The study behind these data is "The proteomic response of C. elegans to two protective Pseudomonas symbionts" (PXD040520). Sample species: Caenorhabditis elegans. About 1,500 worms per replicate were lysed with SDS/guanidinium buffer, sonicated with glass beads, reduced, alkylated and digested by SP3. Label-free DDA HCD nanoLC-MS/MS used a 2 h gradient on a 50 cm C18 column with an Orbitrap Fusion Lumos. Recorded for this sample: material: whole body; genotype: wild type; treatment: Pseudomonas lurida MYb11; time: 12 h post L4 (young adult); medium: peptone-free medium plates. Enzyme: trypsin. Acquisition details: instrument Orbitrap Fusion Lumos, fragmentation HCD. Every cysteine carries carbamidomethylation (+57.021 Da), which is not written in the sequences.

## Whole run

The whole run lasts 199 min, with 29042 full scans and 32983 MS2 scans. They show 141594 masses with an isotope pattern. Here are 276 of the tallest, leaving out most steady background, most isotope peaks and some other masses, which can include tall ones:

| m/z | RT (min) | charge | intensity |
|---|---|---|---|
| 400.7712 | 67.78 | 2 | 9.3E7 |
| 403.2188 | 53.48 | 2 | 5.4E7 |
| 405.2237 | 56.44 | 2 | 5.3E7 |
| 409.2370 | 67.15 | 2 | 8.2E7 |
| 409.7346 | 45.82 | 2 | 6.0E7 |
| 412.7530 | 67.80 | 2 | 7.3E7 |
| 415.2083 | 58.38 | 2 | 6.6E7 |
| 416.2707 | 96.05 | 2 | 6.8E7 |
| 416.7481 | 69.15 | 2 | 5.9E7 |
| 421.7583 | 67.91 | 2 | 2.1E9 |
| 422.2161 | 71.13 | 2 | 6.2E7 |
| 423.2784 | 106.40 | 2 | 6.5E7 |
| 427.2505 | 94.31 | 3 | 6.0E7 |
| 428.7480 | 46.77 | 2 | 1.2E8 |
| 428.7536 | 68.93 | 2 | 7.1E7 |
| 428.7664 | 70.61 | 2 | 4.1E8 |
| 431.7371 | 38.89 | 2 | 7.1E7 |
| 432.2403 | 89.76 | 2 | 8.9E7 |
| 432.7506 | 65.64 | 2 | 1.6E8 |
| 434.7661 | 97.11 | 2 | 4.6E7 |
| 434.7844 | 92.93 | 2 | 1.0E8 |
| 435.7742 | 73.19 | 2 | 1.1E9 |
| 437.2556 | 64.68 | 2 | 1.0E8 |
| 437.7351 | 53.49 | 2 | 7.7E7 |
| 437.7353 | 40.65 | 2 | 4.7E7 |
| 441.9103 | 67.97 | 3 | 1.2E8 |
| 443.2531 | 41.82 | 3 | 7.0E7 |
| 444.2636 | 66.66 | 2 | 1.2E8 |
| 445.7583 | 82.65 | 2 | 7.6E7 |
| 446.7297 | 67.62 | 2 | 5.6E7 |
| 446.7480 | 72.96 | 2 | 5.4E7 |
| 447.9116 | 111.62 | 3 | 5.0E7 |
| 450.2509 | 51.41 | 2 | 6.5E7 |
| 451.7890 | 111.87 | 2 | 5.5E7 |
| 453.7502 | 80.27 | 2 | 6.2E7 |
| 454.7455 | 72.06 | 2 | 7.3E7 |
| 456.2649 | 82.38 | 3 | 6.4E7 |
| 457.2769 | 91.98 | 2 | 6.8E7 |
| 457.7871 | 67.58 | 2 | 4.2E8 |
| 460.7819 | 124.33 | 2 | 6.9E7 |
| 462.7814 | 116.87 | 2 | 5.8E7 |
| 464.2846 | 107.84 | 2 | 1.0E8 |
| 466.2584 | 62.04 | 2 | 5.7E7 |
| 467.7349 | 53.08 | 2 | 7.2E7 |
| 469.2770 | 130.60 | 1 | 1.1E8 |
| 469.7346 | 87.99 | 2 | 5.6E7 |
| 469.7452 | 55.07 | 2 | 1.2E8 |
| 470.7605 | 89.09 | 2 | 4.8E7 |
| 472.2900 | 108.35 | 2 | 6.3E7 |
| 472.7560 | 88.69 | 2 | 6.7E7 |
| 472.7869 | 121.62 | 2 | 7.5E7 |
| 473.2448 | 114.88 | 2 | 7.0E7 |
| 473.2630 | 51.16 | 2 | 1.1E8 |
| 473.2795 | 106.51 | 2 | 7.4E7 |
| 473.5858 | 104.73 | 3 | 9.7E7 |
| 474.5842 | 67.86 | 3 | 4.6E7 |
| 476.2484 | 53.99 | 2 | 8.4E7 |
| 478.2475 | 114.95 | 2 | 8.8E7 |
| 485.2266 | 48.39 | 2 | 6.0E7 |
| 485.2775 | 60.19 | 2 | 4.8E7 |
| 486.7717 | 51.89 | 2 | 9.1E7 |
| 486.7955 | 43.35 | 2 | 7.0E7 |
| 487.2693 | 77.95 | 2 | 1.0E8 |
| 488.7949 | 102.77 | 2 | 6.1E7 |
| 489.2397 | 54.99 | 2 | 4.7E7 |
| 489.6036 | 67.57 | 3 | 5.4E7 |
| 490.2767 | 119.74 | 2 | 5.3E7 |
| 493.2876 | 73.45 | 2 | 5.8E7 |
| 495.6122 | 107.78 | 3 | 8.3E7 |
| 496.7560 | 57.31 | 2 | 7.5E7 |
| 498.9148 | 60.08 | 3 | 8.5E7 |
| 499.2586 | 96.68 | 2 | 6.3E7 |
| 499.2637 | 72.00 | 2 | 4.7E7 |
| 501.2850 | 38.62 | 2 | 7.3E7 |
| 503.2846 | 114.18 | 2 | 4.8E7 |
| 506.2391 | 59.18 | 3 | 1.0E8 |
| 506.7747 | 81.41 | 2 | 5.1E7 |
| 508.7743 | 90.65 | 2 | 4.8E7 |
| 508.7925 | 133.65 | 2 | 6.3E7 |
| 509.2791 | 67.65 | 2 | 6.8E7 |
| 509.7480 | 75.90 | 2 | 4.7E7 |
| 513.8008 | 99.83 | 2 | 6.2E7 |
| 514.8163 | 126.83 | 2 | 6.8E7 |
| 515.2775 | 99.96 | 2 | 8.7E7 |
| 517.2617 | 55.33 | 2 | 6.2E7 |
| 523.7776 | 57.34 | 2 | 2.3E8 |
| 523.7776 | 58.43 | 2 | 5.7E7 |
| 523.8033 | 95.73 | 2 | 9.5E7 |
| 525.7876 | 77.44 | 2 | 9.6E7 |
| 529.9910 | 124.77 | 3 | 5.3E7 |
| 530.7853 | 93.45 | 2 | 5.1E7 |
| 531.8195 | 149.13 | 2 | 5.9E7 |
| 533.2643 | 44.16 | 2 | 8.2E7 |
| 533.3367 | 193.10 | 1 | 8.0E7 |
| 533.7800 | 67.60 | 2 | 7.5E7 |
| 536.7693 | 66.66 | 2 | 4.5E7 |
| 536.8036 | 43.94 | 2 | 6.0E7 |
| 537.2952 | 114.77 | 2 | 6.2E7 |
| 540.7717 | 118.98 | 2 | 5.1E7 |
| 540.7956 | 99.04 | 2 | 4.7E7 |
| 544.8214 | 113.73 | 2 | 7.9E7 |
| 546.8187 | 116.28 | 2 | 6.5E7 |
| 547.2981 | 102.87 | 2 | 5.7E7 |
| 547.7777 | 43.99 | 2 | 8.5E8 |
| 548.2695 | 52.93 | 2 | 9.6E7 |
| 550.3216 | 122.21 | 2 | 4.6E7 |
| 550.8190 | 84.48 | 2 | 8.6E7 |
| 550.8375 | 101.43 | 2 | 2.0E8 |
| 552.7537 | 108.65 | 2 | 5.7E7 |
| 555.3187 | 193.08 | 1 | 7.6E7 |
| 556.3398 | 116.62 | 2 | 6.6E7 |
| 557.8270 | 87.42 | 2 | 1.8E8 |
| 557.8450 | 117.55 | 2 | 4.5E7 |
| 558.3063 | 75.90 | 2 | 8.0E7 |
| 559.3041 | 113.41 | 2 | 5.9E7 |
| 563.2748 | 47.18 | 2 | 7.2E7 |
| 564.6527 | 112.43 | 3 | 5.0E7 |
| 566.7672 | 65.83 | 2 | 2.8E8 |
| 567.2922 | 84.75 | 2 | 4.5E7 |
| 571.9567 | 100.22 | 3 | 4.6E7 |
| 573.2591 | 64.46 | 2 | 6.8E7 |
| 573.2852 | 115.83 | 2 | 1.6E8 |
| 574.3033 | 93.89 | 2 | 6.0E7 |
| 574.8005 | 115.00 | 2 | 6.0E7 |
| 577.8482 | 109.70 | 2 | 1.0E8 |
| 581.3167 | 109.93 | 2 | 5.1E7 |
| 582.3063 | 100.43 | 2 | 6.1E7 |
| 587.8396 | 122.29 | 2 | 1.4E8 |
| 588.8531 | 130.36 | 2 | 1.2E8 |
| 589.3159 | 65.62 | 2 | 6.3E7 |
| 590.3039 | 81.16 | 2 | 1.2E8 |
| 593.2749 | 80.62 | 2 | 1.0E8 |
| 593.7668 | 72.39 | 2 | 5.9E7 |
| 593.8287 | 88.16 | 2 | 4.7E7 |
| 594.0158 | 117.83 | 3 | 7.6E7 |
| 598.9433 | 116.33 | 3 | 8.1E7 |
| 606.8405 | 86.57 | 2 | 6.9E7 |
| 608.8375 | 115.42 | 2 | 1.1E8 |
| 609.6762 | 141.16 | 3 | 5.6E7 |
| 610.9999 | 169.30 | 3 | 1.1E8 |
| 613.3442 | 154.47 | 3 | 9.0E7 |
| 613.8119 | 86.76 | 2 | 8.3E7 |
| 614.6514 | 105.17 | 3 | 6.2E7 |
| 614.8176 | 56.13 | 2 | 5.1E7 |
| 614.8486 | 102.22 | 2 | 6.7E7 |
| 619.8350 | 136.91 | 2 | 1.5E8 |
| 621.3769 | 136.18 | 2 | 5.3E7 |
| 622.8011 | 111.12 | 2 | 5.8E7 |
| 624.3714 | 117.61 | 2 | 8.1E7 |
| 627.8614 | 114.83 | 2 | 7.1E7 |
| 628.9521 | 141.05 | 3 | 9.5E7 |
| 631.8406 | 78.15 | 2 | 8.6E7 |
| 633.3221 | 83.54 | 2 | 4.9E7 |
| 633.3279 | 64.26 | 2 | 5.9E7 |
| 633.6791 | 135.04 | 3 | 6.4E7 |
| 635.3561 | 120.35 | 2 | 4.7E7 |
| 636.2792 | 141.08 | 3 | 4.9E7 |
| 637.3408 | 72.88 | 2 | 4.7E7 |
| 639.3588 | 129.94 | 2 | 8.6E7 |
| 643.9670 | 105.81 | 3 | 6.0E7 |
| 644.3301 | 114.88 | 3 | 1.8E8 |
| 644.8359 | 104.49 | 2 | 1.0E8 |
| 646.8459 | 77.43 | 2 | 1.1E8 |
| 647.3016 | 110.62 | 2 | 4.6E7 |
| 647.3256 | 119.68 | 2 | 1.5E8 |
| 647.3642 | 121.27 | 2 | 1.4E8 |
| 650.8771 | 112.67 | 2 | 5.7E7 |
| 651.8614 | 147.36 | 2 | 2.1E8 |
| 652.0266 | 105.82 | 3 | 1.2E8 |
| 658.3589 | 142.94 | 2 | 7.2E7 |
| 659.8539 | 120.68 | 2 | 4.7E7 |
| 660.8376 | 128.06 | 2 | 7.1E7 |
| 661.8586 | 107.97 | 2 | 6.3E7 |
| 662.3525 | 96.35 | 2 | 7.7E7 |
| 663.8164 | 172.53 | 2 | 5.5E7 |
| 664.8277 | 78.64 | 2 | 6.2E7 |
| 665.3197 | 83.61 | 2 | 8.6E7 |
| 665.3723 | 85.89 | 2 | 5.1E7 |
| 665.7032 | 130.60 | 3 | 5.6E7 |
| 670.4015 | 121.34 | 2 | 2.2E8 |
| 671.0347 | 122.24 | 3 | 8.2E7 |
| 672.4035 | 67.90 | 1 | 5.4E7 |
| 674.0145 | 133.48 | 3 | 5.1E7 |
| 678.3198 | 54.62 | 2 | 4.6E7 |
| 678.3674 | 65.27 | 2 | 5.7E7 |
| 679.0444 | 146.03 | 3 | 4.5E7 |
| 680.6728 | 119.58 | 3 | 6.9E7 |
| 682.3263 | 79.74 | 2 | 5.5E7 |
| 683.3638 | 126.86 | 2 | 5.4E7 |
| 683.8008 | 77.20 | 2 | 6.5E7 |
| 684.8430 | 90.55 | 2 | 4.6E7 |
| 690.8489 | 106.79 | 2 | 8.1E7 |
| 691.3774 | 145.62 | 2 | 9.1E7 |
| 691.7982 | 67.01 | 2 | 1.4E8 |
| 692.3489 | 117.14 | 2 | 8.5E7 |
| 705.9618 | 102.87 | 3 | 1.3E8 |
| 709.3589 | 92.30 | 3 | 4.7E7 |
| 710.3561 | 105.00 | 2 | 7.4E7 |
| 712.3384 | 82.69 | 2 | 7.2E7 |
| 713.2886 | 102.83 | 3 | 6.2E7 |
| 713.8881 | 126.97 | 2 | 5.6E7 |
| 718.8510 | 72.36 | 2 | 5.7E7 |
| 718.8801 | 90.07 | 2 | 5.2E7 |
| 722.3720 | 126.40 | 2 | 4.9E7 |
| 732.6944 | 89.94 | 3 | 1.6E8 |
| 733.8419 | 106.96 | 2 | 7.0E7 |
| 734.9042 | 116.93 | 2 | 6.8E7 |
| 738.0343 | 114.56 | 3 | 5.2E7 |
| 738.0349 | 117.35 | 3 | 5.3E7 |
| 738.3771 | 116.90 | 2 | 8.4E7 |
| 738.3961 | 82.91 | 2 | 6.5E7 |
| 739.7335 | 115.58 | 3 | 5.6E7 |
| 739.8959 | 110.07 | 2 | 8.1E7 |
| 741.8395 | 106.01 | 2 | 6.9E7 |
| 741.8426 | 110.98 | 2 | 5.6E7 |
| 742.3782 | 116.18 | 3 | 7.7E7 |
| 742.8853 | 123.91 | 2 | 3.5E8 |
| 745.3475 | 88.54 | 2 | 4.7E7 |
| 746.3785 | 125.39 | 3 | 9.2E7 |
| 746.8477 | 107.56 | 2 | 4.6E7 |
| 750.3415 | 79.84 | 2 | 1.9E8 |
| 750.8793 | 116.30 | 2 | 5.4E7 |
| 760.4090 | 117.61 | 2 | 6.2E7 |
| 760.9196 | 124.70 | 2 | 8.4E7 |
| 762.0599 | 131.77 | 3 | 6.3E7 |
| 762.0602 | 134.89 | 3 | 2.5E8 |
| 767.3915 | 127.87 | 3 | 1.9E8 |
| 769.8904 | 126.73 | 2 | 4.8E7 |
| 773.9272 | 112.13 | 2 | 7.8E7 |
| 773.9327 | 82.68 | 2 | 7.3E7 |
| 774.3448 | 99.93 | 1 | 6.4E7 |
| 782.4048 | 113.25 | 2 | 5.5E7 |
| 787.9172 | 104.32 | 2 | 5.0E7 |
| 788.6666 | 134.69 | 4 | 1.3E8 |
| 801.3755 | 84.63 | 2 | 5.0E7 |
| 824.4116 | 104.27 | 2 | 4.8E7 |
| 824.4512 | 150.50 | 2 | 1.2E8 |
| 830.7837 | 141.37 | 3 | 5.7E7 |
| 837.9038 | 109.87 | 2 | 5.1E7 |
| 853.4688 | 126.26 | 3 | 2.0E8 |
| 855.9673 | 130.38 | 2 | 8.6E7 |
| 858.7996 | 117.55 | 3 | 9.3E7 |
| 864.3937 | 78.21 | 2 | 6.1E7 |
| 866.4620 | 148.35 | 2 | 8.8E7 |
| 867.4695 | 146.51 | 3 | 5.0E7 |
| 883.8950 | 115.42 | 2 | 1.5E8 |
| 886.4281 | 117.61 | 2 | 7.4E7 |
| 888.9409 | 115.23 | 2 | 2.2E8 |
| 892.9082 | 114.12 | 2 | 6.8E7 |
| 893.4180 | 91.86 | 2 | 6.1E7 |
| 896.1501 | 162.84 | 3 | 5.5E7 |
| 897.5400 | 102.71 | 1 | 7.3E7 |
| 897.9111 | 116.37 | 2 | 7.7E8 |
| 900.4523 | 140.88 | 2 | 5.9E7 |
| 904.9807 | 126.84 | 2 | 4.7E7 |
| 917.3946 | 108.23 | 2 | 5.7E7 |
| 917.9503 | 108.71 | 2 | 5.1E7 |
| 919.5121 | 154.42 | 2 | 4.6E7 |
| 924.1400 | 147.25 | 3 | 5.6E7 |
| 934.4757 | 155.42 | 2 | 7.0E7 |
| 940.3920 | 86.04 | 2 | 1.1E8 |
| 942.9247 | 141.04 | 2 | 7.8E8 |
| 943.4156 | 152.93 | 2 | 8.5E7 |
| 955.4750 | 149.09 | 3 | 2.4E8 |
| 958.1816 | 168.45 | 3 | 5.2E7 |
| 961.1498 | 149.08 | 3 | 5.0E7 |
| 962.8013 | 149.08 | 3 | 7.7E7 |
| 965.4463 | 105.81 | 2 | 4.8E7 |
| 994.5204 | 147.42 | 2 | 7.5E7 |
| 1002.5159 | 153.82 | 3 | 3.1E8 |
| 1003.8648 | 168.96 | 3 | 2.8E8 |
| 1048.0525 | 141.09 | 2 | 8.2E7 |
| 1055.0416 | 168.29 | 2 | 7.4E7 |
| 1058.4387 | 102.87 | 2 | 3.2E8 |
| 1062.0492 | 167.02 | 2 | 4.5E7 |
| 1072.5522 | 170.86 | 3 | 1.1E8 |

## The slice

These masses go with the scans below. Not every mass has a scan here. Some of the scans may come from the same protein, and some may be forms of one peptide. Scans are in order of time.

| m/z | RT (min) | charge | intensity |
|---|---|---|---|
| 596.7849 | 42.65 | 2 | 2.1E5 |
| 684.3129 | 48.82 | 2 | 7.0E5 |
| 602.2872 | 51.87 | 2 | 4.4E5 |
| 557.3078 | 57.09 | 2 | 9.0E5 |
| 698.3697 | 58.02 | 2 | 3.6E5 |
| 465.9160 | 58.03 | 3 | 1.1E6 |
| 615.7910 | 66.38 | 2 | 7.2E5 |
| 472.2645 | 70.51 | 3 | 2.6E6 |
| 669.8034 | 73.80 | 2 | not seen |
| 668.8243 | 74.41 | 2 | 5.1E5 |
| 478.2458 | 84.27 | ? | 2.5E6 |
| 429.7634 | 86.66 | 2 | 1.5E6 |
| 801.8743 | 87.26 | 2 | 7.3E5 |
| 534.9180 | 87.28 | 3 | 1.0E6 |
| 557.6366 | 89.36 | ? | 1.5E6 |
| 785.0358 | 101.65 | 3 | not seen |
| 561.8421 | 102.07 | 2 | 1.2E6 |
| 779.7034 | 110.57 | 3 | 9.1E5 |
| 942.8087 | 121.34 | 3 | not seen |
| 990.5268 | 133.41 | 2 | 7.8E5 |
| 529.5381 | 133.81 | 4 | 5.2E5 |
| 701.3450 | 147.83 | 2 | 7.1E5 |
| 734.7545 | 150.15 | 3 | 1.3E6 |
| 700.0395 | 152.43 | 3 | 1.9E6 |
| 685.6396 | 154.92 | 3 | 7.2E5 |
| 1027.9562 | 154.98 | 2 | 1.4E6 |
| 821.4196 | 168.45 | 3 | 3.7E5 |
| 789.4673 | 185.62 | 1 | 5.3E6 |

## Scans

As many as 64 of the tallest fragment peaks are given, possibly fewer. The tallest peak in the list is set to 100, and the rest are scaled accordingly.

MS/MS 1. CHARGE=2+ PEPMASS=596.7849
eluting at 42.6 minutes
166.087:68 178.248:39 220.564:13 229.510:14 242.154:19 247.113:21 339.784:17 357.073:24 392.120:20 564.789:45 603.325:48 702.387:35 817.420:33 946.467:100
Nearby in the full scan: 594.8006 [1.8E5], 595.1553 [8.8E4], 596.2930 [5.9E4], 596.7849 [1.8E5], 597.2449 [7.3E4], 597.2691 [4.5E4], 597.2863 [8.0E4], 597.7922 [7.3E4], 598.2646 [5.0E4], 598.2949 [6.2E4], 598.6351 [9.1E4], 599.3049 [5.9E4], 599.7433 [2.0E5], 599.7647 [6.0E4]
Likeliest peptide: VM[Oxidation]EDVTNVNR (0.90)
Source protein: Histone acetyltransferase type B catalytic subunit (hat-1, Q21484)
Fragment ions: 603.325 (y5) | 702.387 (y6) | 817.420 (y7) | 946.467 (y8) | 247.113 (b2) | 564.789 (p-CH4SO++)

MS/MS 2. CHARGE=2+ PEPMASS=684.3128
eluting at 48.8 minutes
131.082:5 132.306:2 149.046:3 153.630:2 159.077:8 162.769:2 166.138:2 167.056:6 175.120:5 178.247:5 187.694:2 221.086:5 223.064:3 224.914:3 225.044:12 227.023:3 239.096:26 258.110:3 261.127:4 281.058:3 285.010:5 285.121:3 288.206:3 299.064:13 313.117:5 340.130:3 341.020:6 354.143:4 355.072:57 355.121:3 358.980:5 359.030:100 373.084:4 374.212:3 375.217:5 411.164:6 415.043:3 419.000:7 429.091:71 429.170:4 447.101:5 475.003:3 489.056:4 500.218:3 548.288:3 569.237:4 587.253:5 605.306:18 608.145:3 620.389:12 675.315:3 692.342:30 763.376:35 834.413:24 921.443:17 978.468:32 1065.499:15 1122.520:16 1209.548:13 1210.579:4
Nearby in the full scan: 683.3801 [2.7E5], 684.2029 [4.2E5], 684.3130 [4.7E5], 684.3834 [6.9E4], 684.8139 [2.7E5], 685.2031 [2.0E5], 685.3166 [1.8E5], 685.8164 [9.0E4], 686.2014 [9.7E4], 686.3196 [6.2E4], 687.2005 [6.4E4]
Likeliest peptide: SASGSGSAASGPFER (0.99)
Source protein: ER membrane protein complex subunit 1 (emc-1, H2L0C0)
Fragment ions: 175.120 (y1) | 548.288 (y4) | 605.306 (y5) | 692.342 (y6) | 763.376 (y7) | 834.413 (y8) | 921.443 (y9) | 978.468 (y10) | 1065.499 (y11) | 1122.520 (y12) | 1209.548 (y13) | 159.077 (b2) | 285.121 (b4-H2O) | 429.170 (b6-H2O) | 131.082 (a2) | 675.315 (p-H2O++)

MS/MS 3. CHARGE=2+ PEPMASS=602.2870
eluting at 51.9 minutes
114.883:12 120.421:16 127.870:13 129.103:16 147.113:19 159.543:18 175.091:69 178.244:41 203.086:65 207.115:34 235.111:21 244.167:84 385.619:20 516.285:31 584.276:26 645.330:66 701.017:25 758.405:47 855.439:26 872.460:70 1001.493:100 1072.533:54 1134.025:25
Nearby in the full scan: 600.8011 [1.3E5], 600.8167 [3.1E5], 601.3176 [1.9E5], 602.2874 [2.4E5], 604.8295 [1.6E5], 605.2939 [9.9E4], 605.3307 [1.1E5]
Likeliest peptide: MAENLENSAPK (0.99)
Source protein: ER membrane protein complex subunit 1 (emc-1, H2L0C0)
Fragment ions: 147.113 (y1) | 244.167 (y2) | 516.285 (y5) | 645.330 (y6) | 758.405 (y7) | 872.460 (y8) | 1001.493 (y9) | 1072.533 (y10) | 203.086 (b2) | 129.103 (y1-H2O) | 855.439 (y8-NH3) | 175.091 (a2)

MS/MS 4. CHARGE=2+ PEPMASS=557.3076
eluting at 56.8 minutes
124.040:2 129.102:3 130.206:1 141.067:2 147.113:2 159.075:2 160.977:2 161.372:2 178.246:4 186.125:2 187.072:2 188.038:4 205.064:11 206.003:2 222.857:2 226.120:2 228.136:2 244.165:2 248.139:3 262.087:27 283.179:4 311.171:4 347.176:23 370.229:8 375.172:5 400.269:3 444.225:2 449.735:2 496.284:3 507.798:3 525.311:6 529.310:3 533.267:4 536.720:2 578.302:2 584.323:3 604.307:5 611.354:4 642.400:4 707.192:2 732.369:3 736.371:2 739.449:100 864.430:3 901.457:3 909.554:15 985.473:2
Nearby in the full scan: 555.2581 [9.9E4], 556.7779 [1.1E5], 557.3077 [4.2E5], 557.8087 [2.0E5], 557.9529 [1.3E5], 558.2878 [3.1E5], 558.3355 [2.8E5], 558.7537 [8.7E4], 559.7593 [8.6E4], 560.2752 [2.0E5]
Likeliest peptide: GM[Oxidation]GLPLERPK (0.99)
Source protein: Probable citrate synthase, mitochondrial (cts-1, P34575)
Fragment ions: 147.113 (y1) | 244.165 (y2) | 400.269 (y3) | 529.310 (y4) | 642.400 (y5) | 739.449 (y6) | 370.229 (y6++) | 909.554 (y8) | 205.064 (b2) | 262.087 (b3) | 375.172 (b4) | 129.102 (y1-H2O) | 141.067 (b2-CH4SO) | 311.171 (b4-CH4SO) | 347.176 (a4) | 525.311 (p-CH4SO++)
Likely also present: YAHVIVAGEGAAGNNTK [z=3] - 533.267 (y5) | 584.323 (b5) | 604.307 (y6) | 732.369 (y8)

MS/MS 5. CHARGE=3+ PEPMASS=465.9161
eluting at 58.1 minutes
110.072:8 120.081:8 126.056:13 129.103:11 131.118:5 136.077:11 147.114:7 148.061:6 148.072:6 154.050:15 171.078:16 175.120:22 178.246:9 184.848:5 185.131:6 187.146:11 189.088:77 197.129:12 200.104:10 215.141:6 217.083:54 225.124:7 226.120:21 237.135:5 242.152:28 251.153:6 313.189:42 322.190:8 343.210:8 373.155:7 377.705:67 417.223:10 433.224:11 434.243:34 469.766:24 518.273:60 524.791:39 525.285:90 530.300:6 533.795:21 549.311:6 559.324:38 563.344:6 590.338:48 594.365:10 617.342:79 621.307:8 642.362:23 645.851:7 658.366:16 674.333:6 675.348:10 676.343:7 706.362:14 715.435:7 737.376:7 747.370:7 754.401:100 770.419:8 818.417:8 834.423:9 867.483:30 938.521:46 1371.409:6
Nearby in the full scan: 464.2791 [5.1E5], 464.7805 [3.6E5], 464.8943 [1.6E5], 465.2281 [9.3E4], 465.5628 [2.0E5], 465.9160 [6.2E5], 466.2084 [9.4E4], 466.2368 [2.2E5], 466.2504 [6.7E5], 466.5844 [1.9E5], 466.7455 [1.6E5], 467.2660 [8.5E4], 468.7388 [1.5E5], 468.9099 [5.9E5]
Likeliest peptide: SEIQAIHVTNQR (0.99)
Source protein: ER membrane protein complex subunit 1 (emc-1, H2L0C0)
Fragment ions: 175.120 (y1) | 417.223 (y3) | 518.273 (y4) | 617.342 (y5) | 754.401 (y6) | 377.705 (y6++) | 867.483 (y7) | 434.243 (y7++) | 938.521 (y8) | 469.766 (y8++) | 533.795 (y9++) | 590.338 (y10++) | 217.083 (b2) | 737.376 (y6-NH3) | 524.791 (y9-H2O++) | 525.285 (y9-NH3++) | 645.851 (y11-H2O++) | 189.088 (a2) | 185.131 (int(AI)) | 200.104 (int(QA)) | 237.135 (int(HV)) | 242.152 (int(IQ)) | 251.153 (int(IH)) | 313.189 (int(IQA)) | 322.190 (int(AIH)) | 110.072 (immonium H)

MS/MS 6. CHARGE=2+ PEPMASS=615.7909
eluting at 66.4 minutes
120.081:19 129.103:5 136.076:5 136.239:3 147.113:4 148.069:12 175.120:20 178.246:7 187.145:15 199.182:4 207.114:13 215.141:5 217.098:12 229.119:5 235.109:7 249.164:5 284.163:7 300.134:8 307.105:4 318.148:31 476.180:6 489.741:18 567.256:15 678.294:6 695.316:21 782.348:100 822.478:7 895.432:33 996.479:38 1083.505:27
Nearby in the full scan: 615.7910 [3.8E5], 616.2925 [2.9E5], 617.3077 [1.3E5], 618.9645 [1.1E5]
Likeliest peptide: FSTLSQNYDR (0.99)
Source protein: Histone acetyltransferase type B catalytic subunit (hat-1, Q21484)
Fragment ions: 175.120 (y1) | 567.256 (y4) | 695.316 (y5) | 782.348 (y6) | 895.432 (y7) | 996.479 (y8) | 1083.505 (y9) | 235.109 (b2) | 678.294 (y5-NH3) | 489.741 (y8-H2O++) | 217.098 (b2-H2O) | 318.148 (b3-H2O) | 207.114 (a2) | 187.145 (int(TL-CO)) | 215.141 (int(TL)) | 120.081 (immonium F) | 136.076 (immonium Y)

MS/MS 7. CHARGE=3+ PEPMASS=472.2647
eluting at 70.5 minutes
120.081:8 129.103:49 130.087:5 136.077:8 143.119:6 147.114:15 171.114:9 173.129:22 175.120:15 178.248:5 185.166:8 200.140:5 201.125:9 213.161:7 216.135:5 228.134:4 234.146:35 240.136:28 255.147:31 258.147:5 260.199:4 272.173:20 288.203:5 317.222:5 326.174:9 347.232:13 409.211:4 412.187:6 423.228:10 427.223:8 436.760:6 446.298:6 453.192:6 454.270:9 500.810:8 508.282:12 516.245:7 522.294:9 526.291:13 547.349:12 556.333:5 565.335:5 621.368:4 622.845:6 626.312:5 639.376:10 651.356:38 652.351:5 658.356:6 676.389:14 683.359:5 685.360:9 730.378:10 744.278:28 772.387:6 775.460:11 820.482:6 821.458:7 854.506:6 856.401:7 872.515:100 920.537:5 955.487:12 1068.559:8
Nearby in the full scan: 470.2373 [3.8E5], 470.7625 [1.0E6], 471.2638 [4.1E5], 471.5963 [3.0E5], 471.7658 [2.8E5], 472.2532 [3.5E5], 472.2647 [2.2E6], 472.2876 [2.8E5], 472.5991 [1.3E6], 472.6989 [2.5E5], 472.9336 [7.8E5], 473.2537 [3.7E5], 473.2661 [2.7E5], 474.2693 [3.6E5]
Likeliest peptide: LGDEKPVETVISK (0.99)
Source protein: ER membrane protein complex subunit 1 (emc-1, H2L0C0)
Fragment ions: 147.114 (y1) | 234.146 (y2) | 347.232 (y3) | 446.298 (y4) | 547.349 (y5) | 676.389 (y6) | 775.460 (y7) | 872.515 (y8) | 436.760 (y8++) | 500.810 (y9++) | 565.335 (y10++) | 622.845 (y11++) | 651.356 (y12++) | 171.114 (b2) | 1068.559 (b10) | 129.103 (y1-H2O) | 130.087 (y1-NH3) | 216.135 (y2-H2O) | 854.506 (y8-H2O) | 143.119 (a2) | 258.147 (a3) | 173.129 (int(TV-CO)) | 185.166 (int(VI-CO)) | 201.125 (int(TV)) | 213.161 (int(VI)) | 326.174 (int(PVE)) | 427.223 (int(PVET)) | 454.270 (int(EKPV)) | 526.291 (int(PVETV)) | 639.376 (int(PVETVI))

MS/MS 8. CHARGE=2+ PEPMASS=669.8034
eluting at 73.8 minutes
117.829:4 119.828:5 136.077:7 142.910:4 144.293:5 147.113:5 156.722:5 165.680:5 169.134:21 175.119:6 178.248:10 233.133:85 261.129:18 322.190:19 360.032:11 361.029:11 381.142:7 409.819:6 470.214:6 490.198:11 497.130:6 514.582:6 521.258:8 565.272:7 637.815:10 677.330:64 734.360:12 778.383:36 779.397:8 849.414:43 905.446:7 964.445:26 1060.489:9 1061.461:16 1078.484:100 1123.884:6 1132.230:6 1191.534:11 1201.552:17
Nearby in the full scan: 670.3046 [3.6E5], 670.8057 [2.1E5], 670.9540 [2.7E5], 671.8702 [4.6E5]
Likeliest peptide: M[Oxidation]INDATPEEFR (0.99)
Source protein: Uncharacterized protein R102.4 (R102.4, Q21890)
Fragment ions: 175.119 (y1) | 322.190 (y2) | 677.330 (y5) | 778.383 (y6) | 849.414 (y7) | 964.445 (y8) | 1078.484 (y9) | 261.129 (b2) | 490.198 (b4) | 1060.489 (y9-H2O) | 1061.461 (y9-NH3) | 233.133 (a2)

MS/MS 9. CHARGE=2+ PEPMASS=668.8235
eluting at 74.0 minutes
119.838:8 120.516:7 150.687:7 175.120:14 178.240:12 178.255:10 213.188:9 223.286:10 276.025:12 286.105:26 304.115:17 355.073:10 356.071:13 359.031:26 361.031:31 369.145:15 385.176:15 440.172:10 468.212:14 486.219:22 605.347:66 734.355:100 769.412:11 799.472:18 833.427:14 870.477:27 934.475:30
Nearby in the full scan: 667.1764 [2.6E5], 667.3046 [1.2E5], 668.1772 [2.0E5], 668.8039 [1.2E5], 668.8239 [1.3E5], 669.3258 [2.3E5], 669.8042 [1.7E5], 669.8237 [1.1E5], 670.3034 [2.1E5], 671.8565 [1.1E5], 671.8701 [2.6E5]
Likeliest peptide: SDTVTVPSVEM[Oxidation]R (0.90)
Source protein: Uncharacterized protein R102.4 (R102.4, Q21890)
Fragment ions: 175.120 (y1) | 734.355 (y6) | 833.427 (y7) | 934.475 (y8) | 304.115 (b3) | 870.477 (y8-CH4SO) | 286.105 (b3-H2O) | 385.176 (b4-H2O) | 486.219 (b5-H2O)

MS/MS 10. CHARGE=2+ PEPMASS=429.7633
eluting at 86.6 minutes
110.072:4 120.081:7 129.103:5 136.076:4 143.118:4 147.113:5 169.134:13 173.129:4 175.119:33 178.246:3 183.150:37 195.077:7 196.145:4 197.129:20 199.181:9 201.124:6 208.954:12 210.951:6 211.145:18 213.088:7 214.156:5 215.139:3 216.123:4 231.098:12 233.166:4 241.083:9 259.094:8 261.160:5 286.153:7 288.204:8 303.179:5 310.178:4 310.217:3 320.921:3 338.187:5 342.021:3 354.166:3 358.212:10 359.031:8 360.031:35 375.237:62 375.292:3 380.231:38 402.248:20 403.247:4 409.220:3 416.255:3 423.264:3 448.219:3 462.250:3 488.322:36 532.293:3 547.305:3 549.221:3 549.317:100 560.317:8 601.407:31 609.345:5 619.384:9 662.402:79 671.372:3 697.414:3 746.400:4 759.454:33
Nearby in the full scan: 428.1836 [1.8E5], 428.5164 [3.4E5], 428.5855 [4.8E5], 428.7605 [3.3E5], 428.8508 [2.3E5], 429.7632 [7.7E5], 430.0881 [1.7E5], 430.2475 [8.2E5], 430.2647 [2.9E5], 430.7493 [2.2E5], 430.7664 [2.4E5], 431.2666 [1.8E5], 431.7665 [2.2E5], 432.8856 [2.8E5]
Likeliest peptide: VPLFVQR (0.99)
Source protein: ER membrane protein complex subunit 1 (emc-1, H2L0C0)
Fragment ions: 175.119 (y1) | 303.179 (y2) | 402.248 (y3) | 549.317 (y4) | 662.402 (y5) | 759.454 (y6) | 380.231 (y6++) | 197.129 (b2) | 310.217 (b3) | 286.153 (y2-NH3) | 532.293 (y4-NH3) | 169.134 (a2) | 183.150 (int(PL-CO)) | 211.145 (int(PL)) | 233.166 (int(LF-CO)) | 261.160 (int(LF)) | 358.212 (int(PLF)) | 120.081 (immonium F)

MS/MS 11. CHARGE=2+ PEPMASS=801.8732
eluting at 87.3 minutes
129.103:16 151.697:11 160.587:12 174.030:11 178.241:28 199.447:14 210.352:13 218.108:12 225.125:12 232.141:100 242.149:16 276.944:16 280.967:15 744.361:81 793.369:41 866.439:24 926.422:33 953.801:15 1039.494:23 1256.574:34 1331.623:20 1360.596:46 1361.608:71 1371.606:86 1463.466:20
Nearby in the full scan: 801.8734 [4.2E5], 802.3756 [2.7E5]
Likeliest peptide: DREYIYSISEDGR (0.99)
Source protein: ER membrane protein complex subunit 1 (emc-1, H2L0C0)
Fragment ions: 232.141 (y2) | 926.422 (y8) | 1039.494 (y9) | 1331.623 (y11) | 744.361 (y12++) | 1256.574 (b10) | 1371.606 (b11) | 793.369 (p-NH3++)

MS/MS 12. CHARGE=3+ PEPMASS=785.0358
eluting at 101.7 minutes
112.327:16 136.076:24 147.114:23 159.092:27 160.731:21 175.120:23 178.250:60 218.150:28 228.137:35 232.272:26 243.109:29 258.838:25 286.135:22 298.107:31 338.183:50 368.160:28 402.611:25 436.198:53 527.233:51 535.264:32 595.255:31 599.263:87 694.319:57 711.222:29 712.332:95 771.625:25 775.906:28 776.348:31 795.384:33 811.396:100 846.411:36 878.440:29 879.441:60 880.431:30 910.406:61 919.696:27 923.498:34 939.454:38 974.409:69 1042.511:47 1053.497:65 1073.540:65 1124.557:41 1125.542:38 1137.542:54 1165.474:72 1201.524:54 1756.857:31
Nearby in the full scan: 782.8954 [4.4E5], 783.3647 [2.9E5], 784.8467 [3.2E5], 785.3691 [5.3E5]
Likeliest peptide: TEHGSTVVQNVNIDM[Oxidation]IYGGM[Oxidation]R (0.99)
Source protein: Probable citrate synthase, mitochondrial (cts-1, P34575)
Fragment ions: 175.120 (y1) | 436.198 (y4) | 599.263 (y5) | 974.409 (y8) | 1201.524 (y10) | 368.160 (b3) | 712.332 (b7) | 811.396 (b8) | 939.454 (b9) | 1053.497 (b10) | 535.264 (y5-CH4SO) | 795.384 (y7-CH4SO) | 910.406 (y8-CH4SO) | 1137.542 (y10-CH4SO) | 595.255 (b6-H2O) | 694.319 (b7-H2O) | 136.076 (immonium Y)

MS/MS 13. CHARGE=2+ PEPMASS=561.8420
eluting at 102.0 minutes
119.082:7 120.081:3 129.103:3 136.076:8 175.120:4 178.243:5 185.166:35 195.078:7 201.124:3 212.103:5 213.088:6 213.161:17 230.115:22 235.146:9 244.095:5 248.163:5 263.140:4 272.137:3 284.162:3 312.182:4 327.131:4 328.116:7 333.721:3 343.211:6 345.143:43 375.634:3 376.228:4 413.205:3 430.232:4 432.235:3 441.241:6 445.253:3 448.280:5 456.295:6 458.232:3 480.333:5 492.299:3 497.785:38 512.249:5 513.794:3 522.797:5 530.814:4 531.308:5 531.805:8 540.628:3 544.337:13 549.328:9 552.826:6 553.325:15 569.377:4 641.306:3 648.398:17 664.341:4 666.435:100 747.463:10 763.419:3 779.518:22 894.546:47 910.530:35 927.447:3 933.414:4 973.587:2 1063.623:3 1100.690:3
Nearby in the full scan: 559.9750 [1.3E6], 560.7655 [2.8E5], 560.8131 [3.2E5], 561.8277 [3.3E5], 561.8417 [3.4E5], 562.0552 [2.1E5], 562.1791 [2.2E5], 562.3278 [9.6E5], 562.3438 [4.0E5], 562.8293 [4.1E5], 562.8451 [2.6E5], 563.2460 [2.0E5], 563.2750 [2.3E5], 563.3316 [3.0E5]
Likeliest peptide: VIYVVTSITK (0.99)
Source protein: ER membrane protein complex subunit 1 (emc-1, H2L0C0)
Fragment ions: 248.163 (y2) | 448.280 (y4) | 549.328 (y5) | 648.398 (y6) | 747.463 (y7) | 910.530 (y8) | 213.161 (b2) | 376.228 (b3) | 129.103 (y1-H2O) | 185.166 (a2) | 136.076 (immonium Y)

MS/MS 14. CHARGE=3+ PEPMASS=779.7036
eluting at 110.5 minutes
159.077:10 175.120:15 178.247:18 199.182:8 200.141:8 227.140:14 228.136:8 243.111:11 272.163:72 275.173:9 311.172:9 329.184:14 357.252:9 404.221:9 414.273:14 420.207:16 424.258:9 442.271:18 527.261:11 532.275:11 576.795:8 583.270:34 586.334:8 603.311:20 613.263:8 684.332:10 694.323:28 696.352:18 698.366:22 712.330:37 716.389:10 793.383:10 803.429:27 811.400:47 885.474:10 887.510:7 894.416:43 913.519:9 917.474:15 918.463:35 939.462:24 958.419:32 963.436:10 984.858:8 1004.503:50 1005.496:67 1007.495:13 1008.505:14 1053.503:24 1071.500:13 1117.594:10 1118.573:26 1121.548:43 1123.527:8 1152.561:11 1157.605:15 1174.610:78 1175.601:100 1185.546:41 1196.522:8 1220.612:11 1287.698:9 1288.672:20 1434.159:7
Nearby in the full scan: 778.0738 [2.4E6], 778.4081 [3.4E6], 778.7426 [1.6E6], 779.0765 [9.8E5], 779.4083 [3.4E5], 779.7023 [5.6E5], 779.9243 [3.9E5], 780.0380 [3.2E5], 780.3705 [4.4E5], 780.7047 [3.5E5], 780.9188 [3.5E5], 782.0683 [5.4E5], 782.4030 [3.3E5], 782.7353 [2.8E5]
Relative to scan 12, this peptide measures about 16.00 Da lighter. Shared peaks include scan 12's b7, b8, b9, b10 and y1. Moved by the same mass: that scan's y4 to 420.207, y5 to 583.270, y8 to 958.419, y10 to 1185.546.
Likeliest peptide: TEHGSTVVQNVNIDM[Oxidation]IYGGMR (0.99)
Source protein: Probable citrate synthase, mitochondrial (cts-1, P34575)
Fragment ions: 175.120 (y1) | 420.207 (y4) | 583.270 (y5) | 696.352 (y6) | 958.419 (y8) | 1071.500 (y9) | 1185.546 (y10) | 613.263 (b6) | 712.330 (b7) | 811.400 (b8) | 939.462 (b9) | 1053.503 (b10) | 527.261 (b10++) | 1152.561 (b11) | 576.795 (b11++) | 894.416 (y8-CH4SO) | 1121.548 (y10-CH4SO) | 1220.612 (y11-CH4SO) | 694.323 (b7-H2O) | 793.383 (b8-H2O) | 684.332 (a7)

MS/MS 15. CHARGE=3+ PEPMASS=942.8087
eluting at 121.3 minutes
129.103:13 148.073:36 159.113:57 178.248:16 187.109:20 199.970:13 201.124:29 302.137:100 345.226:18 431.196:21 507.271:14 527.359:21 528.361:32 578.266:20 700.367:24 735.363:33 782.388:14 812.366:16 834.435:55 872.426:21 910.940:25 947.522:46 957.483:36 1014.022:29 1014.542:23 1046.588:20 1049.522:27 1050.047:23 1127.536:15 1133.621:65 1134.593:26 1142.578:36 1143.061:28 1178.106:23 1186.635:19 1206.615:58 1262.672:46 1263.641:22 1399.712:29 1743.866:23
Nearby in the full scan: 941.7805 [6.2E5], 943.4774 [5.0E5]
Likeliest peptide: SVDIGAGEALGITENHESVIVTSSDAVR (0.99)
Source protein: ER membrane protein complex subunit 1 (emc-1, H2L0C0)
Fragment ions: 345.226 (y3) | 735.363 (y7) | 834.435 (y8) | 947.522 (y9) | 1046.588 (y10) | 1133.621 (y11) | 1262.672 (y12) | 1399.712 (y13) | 700.367 (y13++) | 1743.866 (y16) | 872.426 (y16++) | 957.483 (y18++) | 1014.022 (y19++) | 1142.578 (y22++) | 1178.106 (y23++) | 1206.615 (y24++) | 187.109 (b2) | 302.137 (b3) | 159.113 (a2) | 201.124 (int(VT))

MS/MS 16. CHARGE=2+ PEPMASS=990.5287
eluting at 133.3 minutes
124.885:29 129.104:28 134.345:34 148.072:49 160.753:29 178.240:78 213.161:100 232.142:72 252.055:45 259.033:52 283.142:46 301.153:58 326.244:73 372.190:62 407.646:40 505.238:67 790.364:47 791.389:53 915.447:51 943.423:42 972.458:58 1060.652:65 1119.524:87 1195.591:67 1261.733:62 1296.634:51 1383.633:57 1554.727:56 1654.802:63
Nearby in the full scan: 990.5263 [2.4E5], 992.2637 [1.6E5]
Likeliest peptide: VIIVATSTGTVFGIDSADGR with an M+1 precursor (0.85) or something unlisted (0.15)
Source protein: ER membrane protein complex subunit 1 (emc-1, H2L0C0)
Fragment ions: 232.142 (y2) | 505.238 (y5) | 790.364 (y8) | 1554.727 (y16) | 213.161 (b2) | 326.244 (b3) | 1119.524 (y11-H2O)

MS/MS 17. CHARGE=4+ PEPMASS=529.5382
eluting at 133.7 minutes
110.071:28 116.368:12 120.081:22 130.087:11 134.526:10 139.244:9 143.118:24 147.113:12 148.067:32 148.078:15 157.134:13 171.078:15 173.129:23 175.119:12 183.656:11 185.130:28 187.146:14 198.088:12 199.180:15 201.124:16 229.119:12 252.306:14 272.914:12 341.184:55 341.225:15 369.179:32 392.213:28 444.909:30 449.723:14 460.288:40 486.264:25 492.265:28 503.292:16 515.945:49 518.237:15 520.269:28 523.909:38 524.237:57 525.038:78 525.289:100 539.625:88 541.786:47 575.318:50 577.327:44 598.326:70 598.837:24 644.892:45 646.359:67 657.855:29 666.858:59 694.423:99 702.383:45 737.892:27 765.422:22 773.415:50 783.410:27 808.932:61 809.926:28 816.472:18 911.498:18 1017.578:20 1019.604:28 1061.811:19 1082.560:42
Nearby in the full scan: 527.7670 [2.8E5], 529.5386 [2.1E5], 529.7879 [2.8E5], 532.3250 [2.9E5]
Likeliest peptide: QSGILAAAAHIALDHADATIR (0.99)
Source protein: Uncharacterized protein R102.4 (R102.4, Q21890)
Fragment ions: 175.119 (y1) | 460.288 (y4) | 575.318 (y5) | 646.359 (y6) | 783.410 (y7) | 392.213 (y7++) | 449.723 (y8++) | 1082.560 (y10) | 541.786 (y10++) | 598.326 (y11++) | 444.909 (y12+++) | 702.383 (y13++) | 737.892 (y14++) | 492.265 (y14+++) | 773.415 (y15++) | 515.945 (y15+++) | 808.932 (y16++) | 539.625 (y16+++) | 577.327 (y17+++) | 666.858 (b14++) | 198.088 (b2-H2O) | 369.179 (b4-NH3) | 765.422 (b9-H2O) | 657.855 (b14-H2O++) | 525.038 (p-H2O++++) | 525.289 (p-NH3++++) | 157.134 (int(LA-CO)) | 185.130 (int(LA)) | 201.124 (int(LD-CO)) | 229.119 (int(LD)) | 110.071 (immonium H)

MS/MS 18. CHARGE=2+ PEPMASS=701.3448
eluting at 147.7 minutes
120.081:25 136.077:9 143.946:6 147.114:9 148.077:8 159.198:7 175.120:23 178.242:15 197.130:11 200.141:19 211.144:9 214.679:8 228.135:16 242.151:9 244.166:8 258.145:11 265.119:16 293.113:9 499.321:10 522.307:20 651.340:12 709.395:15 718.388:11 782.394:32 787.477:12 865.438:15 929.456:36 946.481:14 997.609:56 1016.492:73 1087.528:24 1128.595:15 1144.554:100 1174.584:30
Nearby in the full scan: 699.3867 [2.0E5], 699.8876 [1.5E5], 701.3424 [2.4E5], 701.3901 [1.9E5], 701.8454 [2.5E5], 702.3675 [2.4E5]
Likeliest peptide: SGIGASFMESFLR (0.99)
Source protein: Histone acetyltransferase type B catalytic subunit (hat-1, Q21484)
Fragment ions: 175.120 (y1) | 522.307 (y4) | 651.340 (y5) | 782.394 (y6) | 929.456 (y7) | 1016.492 (y8) | 1087.528 (y9) | 1144.554 (y10) | 258.145 (b3) | 228.135 (int(GIG)) | 242.151 (int(IGA)) | 120.081 (immonium F)

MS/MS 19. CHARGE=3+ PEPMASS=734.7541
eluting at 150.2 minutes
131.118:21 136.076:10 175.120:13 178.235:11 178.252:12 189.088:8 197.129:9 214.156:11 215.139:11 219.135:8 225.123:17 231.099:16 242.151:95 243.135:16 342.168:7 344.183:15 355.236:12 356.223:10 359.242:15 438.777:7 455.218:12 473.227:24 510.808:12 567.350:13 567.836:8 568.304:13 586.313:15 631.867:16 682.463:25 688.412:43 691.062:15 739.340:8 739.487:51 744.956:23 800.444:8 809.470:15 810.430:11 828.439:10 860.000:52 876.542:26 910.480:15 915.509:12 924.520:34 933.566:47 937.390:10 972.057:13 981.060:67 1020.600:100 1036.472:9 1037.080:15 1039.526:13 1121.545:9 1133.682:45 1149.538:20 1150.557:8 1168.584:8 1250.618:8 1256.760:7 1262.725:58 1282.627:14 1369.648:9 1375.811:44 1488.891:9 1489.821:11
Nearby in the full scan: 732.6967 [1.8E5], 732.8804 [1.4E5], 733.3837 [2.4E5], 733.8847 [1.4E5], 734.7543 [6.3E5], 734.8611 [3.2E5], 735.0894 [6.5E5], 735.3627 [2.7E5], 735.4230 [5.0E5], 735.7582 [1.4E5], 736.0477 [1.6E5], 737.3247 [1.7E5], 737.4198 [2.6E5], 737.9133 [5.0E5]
Likeliest peptide: IQLETEILEISGHGPLILAR (0.99)
Source protein: ER membrane protein complex subunit 1 (emc-1, H2L0C0)
Fragment ions: 175.120 (y1) | 359.242 (y3) | 682.463 (y6) | 739.487 (y7) | 876.542 (y8) | 438.777 (y8++) | 933.566 (y9) | 1020.600 (y10) | 510.808 (y10++) | 1133.682 (y11) | 567.350 (y11++) | 1262.725 (y12) | 631.867 (y12++) | 1375.811 (y13) | 688.412 (y13++) | 1488.891 (y14) | 744.956 (y14++) | 809.470 (y15++) | 860.000 (y16++) | 924.520 (y17++) | 981.060 (y18++) | 242.151 (b2) | 355.236 (b3) | 915.509 (y17-H2O++) | 972.057 (y18-H2O++) | 225.123 (b2-NH3) | 568.304 (b5-NH3) | 810.430 (b7-NH3) | 214.156 (a2) | 215.139 (int(LE-CO)) | 231.099 (int(ET)) | 243.135 (int(LE)) | 344.183 (int(LET)) | 473.227 (int(LETE))

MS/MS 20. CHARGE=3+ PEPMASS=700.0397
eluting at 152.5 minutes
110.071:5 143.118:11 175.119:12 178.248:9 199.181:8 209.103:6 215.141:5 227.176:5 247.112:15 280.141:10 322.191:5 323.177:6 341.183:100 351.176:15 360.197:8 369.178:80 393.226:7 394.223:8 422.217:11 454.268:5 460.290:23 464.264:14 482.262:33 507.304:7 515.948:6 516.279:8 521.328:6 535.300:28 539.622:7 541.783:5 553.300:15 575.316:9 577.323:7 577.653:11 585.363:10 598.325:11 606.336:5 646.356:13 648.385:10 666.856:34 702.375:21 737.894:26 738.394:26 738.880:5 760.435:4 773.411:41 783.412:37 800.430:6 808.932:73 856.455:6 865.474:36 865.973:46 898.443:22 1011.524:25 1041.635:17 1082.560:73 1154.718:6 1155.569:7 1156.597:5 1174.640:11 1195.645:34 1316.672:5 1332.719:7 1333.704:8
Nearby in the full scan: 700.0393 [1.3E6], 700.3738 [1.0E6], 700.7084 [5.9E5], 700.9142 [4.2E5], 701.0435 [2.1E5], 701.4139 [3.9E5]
Against scan 17, this peptide measures about 17.03 Da lighter. Recurring here: that scan's y7, y10, y10++, y11++, y13++, y14++, y15++ and y16++.
Likeliest peptide: [Gln->pyro-Glu]-QSGILAAAAHIALDHADATIR (0.99)
Source protein: Uncharacterized protein R102.4 (R102.4, Q21890)
Fragment ions: 175.119 (y1) | 460.290 (y4) | 575.316 (y5) | 646.356 (y6) | 783.412 (y7) | 898.443 (y8) | 1011.524 (y9) | 1082.560 (y10) | 541.783 (y10++) | 1195.645 (y11) | 598.325 (y11++) | 666.856 (y12++) | 702.375 (y13++) | 737.894 (y14++) | 773.411 (y15++) | 808.932 (y16++) | 865.474 (y17++) | 369.178 (b4) | 482.262 (b5) | 553.300 (b6) | 535.300 (b12-H2O++) | 341.183 (a4) | 454.268 (a5) | 199.181 (int(IL-CO)) | 209.103 (int(AH)) | 215.141 (int(TI)) | 227.176 (int(IL)) | 280.141 (int(AAH)) | 322.191 (int(AHI)) | 351.176 (int(AAAH)) | 393.226 (int(AAHI)) | 110.071 (immonium H) | 738.394 (y14++ isotope) | 865.973 (y17++ isotope)
Likely also present: VM[Oxidation]LPVFLPLVEK [z=2] - 247.112 (b2) | 360.197 (b3) | 585.363 (y5) | 1041.635 (y9) | 1154.718 (y10)

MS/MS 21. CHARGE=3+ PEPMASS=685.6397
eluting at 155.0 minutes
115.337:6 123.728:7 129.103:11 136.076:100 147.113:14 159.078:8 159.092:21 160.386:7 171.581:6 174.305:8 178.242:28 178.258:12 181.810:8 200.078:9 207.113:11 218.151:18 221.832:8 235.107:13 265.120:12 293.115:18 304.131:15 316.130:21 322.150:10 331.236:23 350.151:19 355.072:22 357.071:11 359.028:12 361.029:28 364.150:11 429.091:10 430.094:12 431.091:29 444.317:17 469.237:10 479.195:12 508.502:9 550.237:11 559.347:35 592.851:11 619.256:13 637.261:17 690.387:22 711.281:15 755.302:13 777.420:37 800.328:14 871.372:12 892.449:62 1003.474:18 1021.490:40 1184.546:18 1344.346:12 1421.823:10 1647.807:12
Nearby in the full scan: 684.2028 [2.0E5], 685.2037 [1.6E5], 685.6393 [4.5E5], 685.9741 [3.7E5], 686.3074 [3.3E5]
Likeliest peptide: ASYWEYAYEDSMDLLAK (0.99)
Source protein: Probable citrate synthase, mitochondrial (cts-1, P34575)
Fragment ions: 147.113 (y1) | 218.151 (y2) | 331.236 (y3) | 444.317 (y4) | 559.347 (y5) | 690.387 (y6) | 777.420 (y7) | 892.449 (y8) | 1021.490 (y9) | 1184.546 (y10) | 159.078 (b2) | 637.261 (b5) | 800.328 (b6) | 871.372 (b7) | 129.103 (y1-H2O) | 1003.474 (y9-H2O) | 304.131 (b3-H2O) | 619.256 (b5-H2O) | 207.113 (int(YA-CO)) | 235.107 (int(YA)) | 265.120 (int(EY-CO)) | 293.115 (int(EY)) | 316.130 (int(WE)) | 350.151 (int(YW)) | 364.150 (int(EYA)) | 479.195 (int(YWE)) | 136.076 (immonium Y) | 159.092 (immonium W)

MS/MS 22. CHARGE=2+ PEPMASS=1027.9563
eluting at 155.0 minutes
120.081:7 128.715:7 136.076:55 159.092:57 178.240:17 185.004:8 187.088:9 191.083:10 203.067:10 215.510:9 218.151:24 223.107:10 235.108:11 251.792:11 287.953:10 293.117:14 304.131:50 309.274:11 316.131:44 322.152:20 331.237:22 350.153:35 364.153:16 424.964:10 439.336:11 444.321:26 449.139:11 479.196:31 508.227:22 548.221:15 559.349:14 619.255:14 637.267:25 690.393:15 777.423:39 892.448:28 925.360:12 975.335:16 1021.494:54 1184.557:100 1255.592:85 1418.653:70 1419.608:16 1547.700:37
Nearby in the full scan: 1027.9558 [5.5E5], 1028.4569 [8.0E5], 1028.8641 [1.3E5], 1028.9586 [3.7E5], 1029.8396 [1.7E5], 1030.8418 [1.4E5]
The same neutral mass as scan 21, at another charge and at about the same time. Recurring here: that scan's y3, y4, y5, y6, y7, y8, y9 and y10.
Likeliest peptide: ASYWEYAYEDSMDLLAK (0.99)
Source protein: Probable citrate synthase, mitochondrial (cts-1, P34575)
Fragment ions: 218.151 (y2) | 331.237 (y3) | 444.321 (y4) | 559.349 (y5) | 690.393 (y6) | 777.423 (y7) | 892.448 (y8) | 1021.494 (y9) | 1184.557 (y10) | 1255.592 (y11) | 1418.653 (y12) | 1547.700 (y13) | 508.227 (b4) | 637.267 (b5) | 304.131 (b3-H2O) | 619.255 (b5-H2O) | 203.067 (int(DS)) | 235.108 (int(YA)) | 293.117 (int(EY)) | 316.131 (int(WE)) | 350.153 (int(YW)) | 364.153 (int(EYA)) | 449.139 (int(DSMD)) | 479.196 (int(YWE)) | 136.076 (immonium Y) | 159.092 (immonium W)

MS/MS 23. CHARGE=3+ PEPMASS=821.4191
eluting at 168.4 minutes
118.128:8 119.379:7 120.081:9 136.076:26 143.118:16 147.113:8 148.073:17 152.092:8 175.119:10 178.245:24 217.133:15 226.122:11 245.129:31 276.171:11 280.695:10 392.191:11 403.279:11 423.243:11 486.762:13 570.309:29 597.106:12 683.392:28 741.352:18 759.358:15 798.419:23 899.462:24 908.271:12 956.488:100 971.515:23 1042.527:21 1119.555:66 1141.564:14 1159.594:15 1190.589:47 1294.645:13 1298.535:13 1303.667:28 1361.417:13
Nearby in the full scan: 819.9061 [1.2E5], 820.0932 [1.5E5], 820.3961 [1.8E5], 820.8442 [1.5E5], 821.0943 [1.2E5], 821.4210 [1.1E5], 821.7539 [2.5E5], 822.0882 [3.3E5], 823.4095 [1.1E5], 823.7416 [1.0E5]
Likeliest peptide: TSPSGLESTSLVLAYGTDLFFTR (0.99)
Source protein: ER membrane protein complex subunit 1 (emc-1, H2L0C0)
Fragment ions: 175.119 (y1) | 276.171 (y2) | 423.243 (y3) | 570.309 (y4) | 683.392 (y5) | 798.419 (y6) | 899.462 (y7) | 956.488 (y8) | 1119.555 (y9) | 1190.589 (y10) | 1303.667 (y11) | 759.358 (b8) | 1159.594 (b12) | 741.352 (b8-H2O) | 120.081 (immonium F) | 136.076 (immonium Y)

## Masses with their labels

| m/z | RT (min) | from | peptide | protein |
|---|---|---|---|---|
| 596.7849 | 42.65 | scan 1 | VM[Oxidation]EDVTNVNR | hat-1 |
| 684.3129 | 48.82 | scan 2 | SASGSGSAASGPFER | emc-1 |
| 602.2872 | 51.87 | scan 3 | MAENLENSAPK | emc-1 |
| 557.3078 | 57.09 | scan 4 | GM[Oxidation]GLPLERPK | cts-1 |
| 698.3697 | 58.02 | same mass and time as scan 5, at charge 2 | SEIQAIHVTNQR | emc-1 |
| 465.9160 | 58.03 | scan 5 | SEIQAIHVTNQR | emc-1 |
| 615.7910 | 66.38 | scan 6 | FSTLSQNYDR | hat-1 |
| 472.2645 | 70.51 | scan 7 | LGDEKPVETVISK | emc-1 |
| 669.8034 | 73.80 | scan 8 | M[Oxidation]INDATPEEFR | R102.4 |
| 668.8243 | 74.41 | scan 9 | SDTVTVPSVEM[Oxidation]R | R102.4 |
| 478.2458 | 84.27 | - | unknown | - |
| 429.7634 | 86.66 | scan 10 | VPLFVQR | emc-1 |
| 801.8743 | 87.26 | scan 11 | DREYIYSISEDGR | emc-1 |
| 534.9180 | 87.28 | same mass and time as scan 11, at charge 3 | DREYIYSISEDGR | emc-1 |
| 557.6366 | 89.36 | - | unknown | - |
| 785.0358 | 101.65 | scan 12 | TEHGSTVVQNVNIDM[Oxidation]IYGGM[Oxidation]R | cts-1 |
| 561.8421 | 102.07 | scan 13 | VIYVVTSITK | emc-1 |
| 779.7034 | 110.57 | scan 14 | TEHGSTVVQNVNIDM[Oxidation]IYGGMR | cts-1 |
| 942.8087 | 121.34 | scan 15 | SVDIGAGEALGITENHESVIVTSSDAVR | emc-1 |
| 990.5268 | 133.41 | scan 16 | VIIVATSTGTVFGIDSADGR with an M+1 precursor | emc-1 |
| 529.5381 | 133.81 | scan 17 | QSGILAAAAHIALDHADATIR | R102.4 |
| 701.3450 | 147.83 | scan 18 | SGIGASFMESFLR | hat-1 |
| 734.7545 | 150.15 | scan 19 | IQLETEILEISGHGPLILAR | emc-1 |
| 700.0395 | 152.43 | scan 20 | [Gln->pyro-Glu]-QSGILAAAAHIALDHADATIR | R102.4 |
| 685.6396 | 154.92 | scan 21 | ASYWEYAYEDSMDLLAK | cts-1 |
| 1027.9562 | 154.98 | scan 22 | ASYWEYAYEDSMDLLAK | cts-1 |
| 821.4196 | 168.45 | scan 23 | TSPSGLESTSLVLAYGTDLFFTR | emc-1 |
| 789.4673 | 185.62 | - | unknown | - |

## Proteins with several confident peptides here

- Scans 1, 6 and 18: 3 peptides of Histone acetyltransferase type B catalytic subunit (hat-1, Q21484). These scans cover residues 2-11, 237-249 and 383-392 of its 411 residues.
- Scans 2, 3, 5, 7, 10, 11, 13, 15, 16, 19 and 23: 11 peptides of ER membrane protein complex subunit 1 (emc-1, H2L0C0). These scans cover residues 91-103, 126-137, 151-163, 246-265, 286-313, 330-340, 441-450, 464-478, 486-505, 528-534 and 877-899 of its 946 residues.
- Scans 4, 12, 14, 21 and 22: 3 peptides of Probable citrate synthase, mitochondrial (cts-1, P34575). These scans cover residues 55-75, 194-210 and 443-452 of its 468 residues.
- Scans 8, 9, 17 and 20: 3 peptides of Uncharacterized protein R102.4 (R102.4, Q21890). These scans cover residues 71-82, 298-318 and 330-340 of its 413 residues.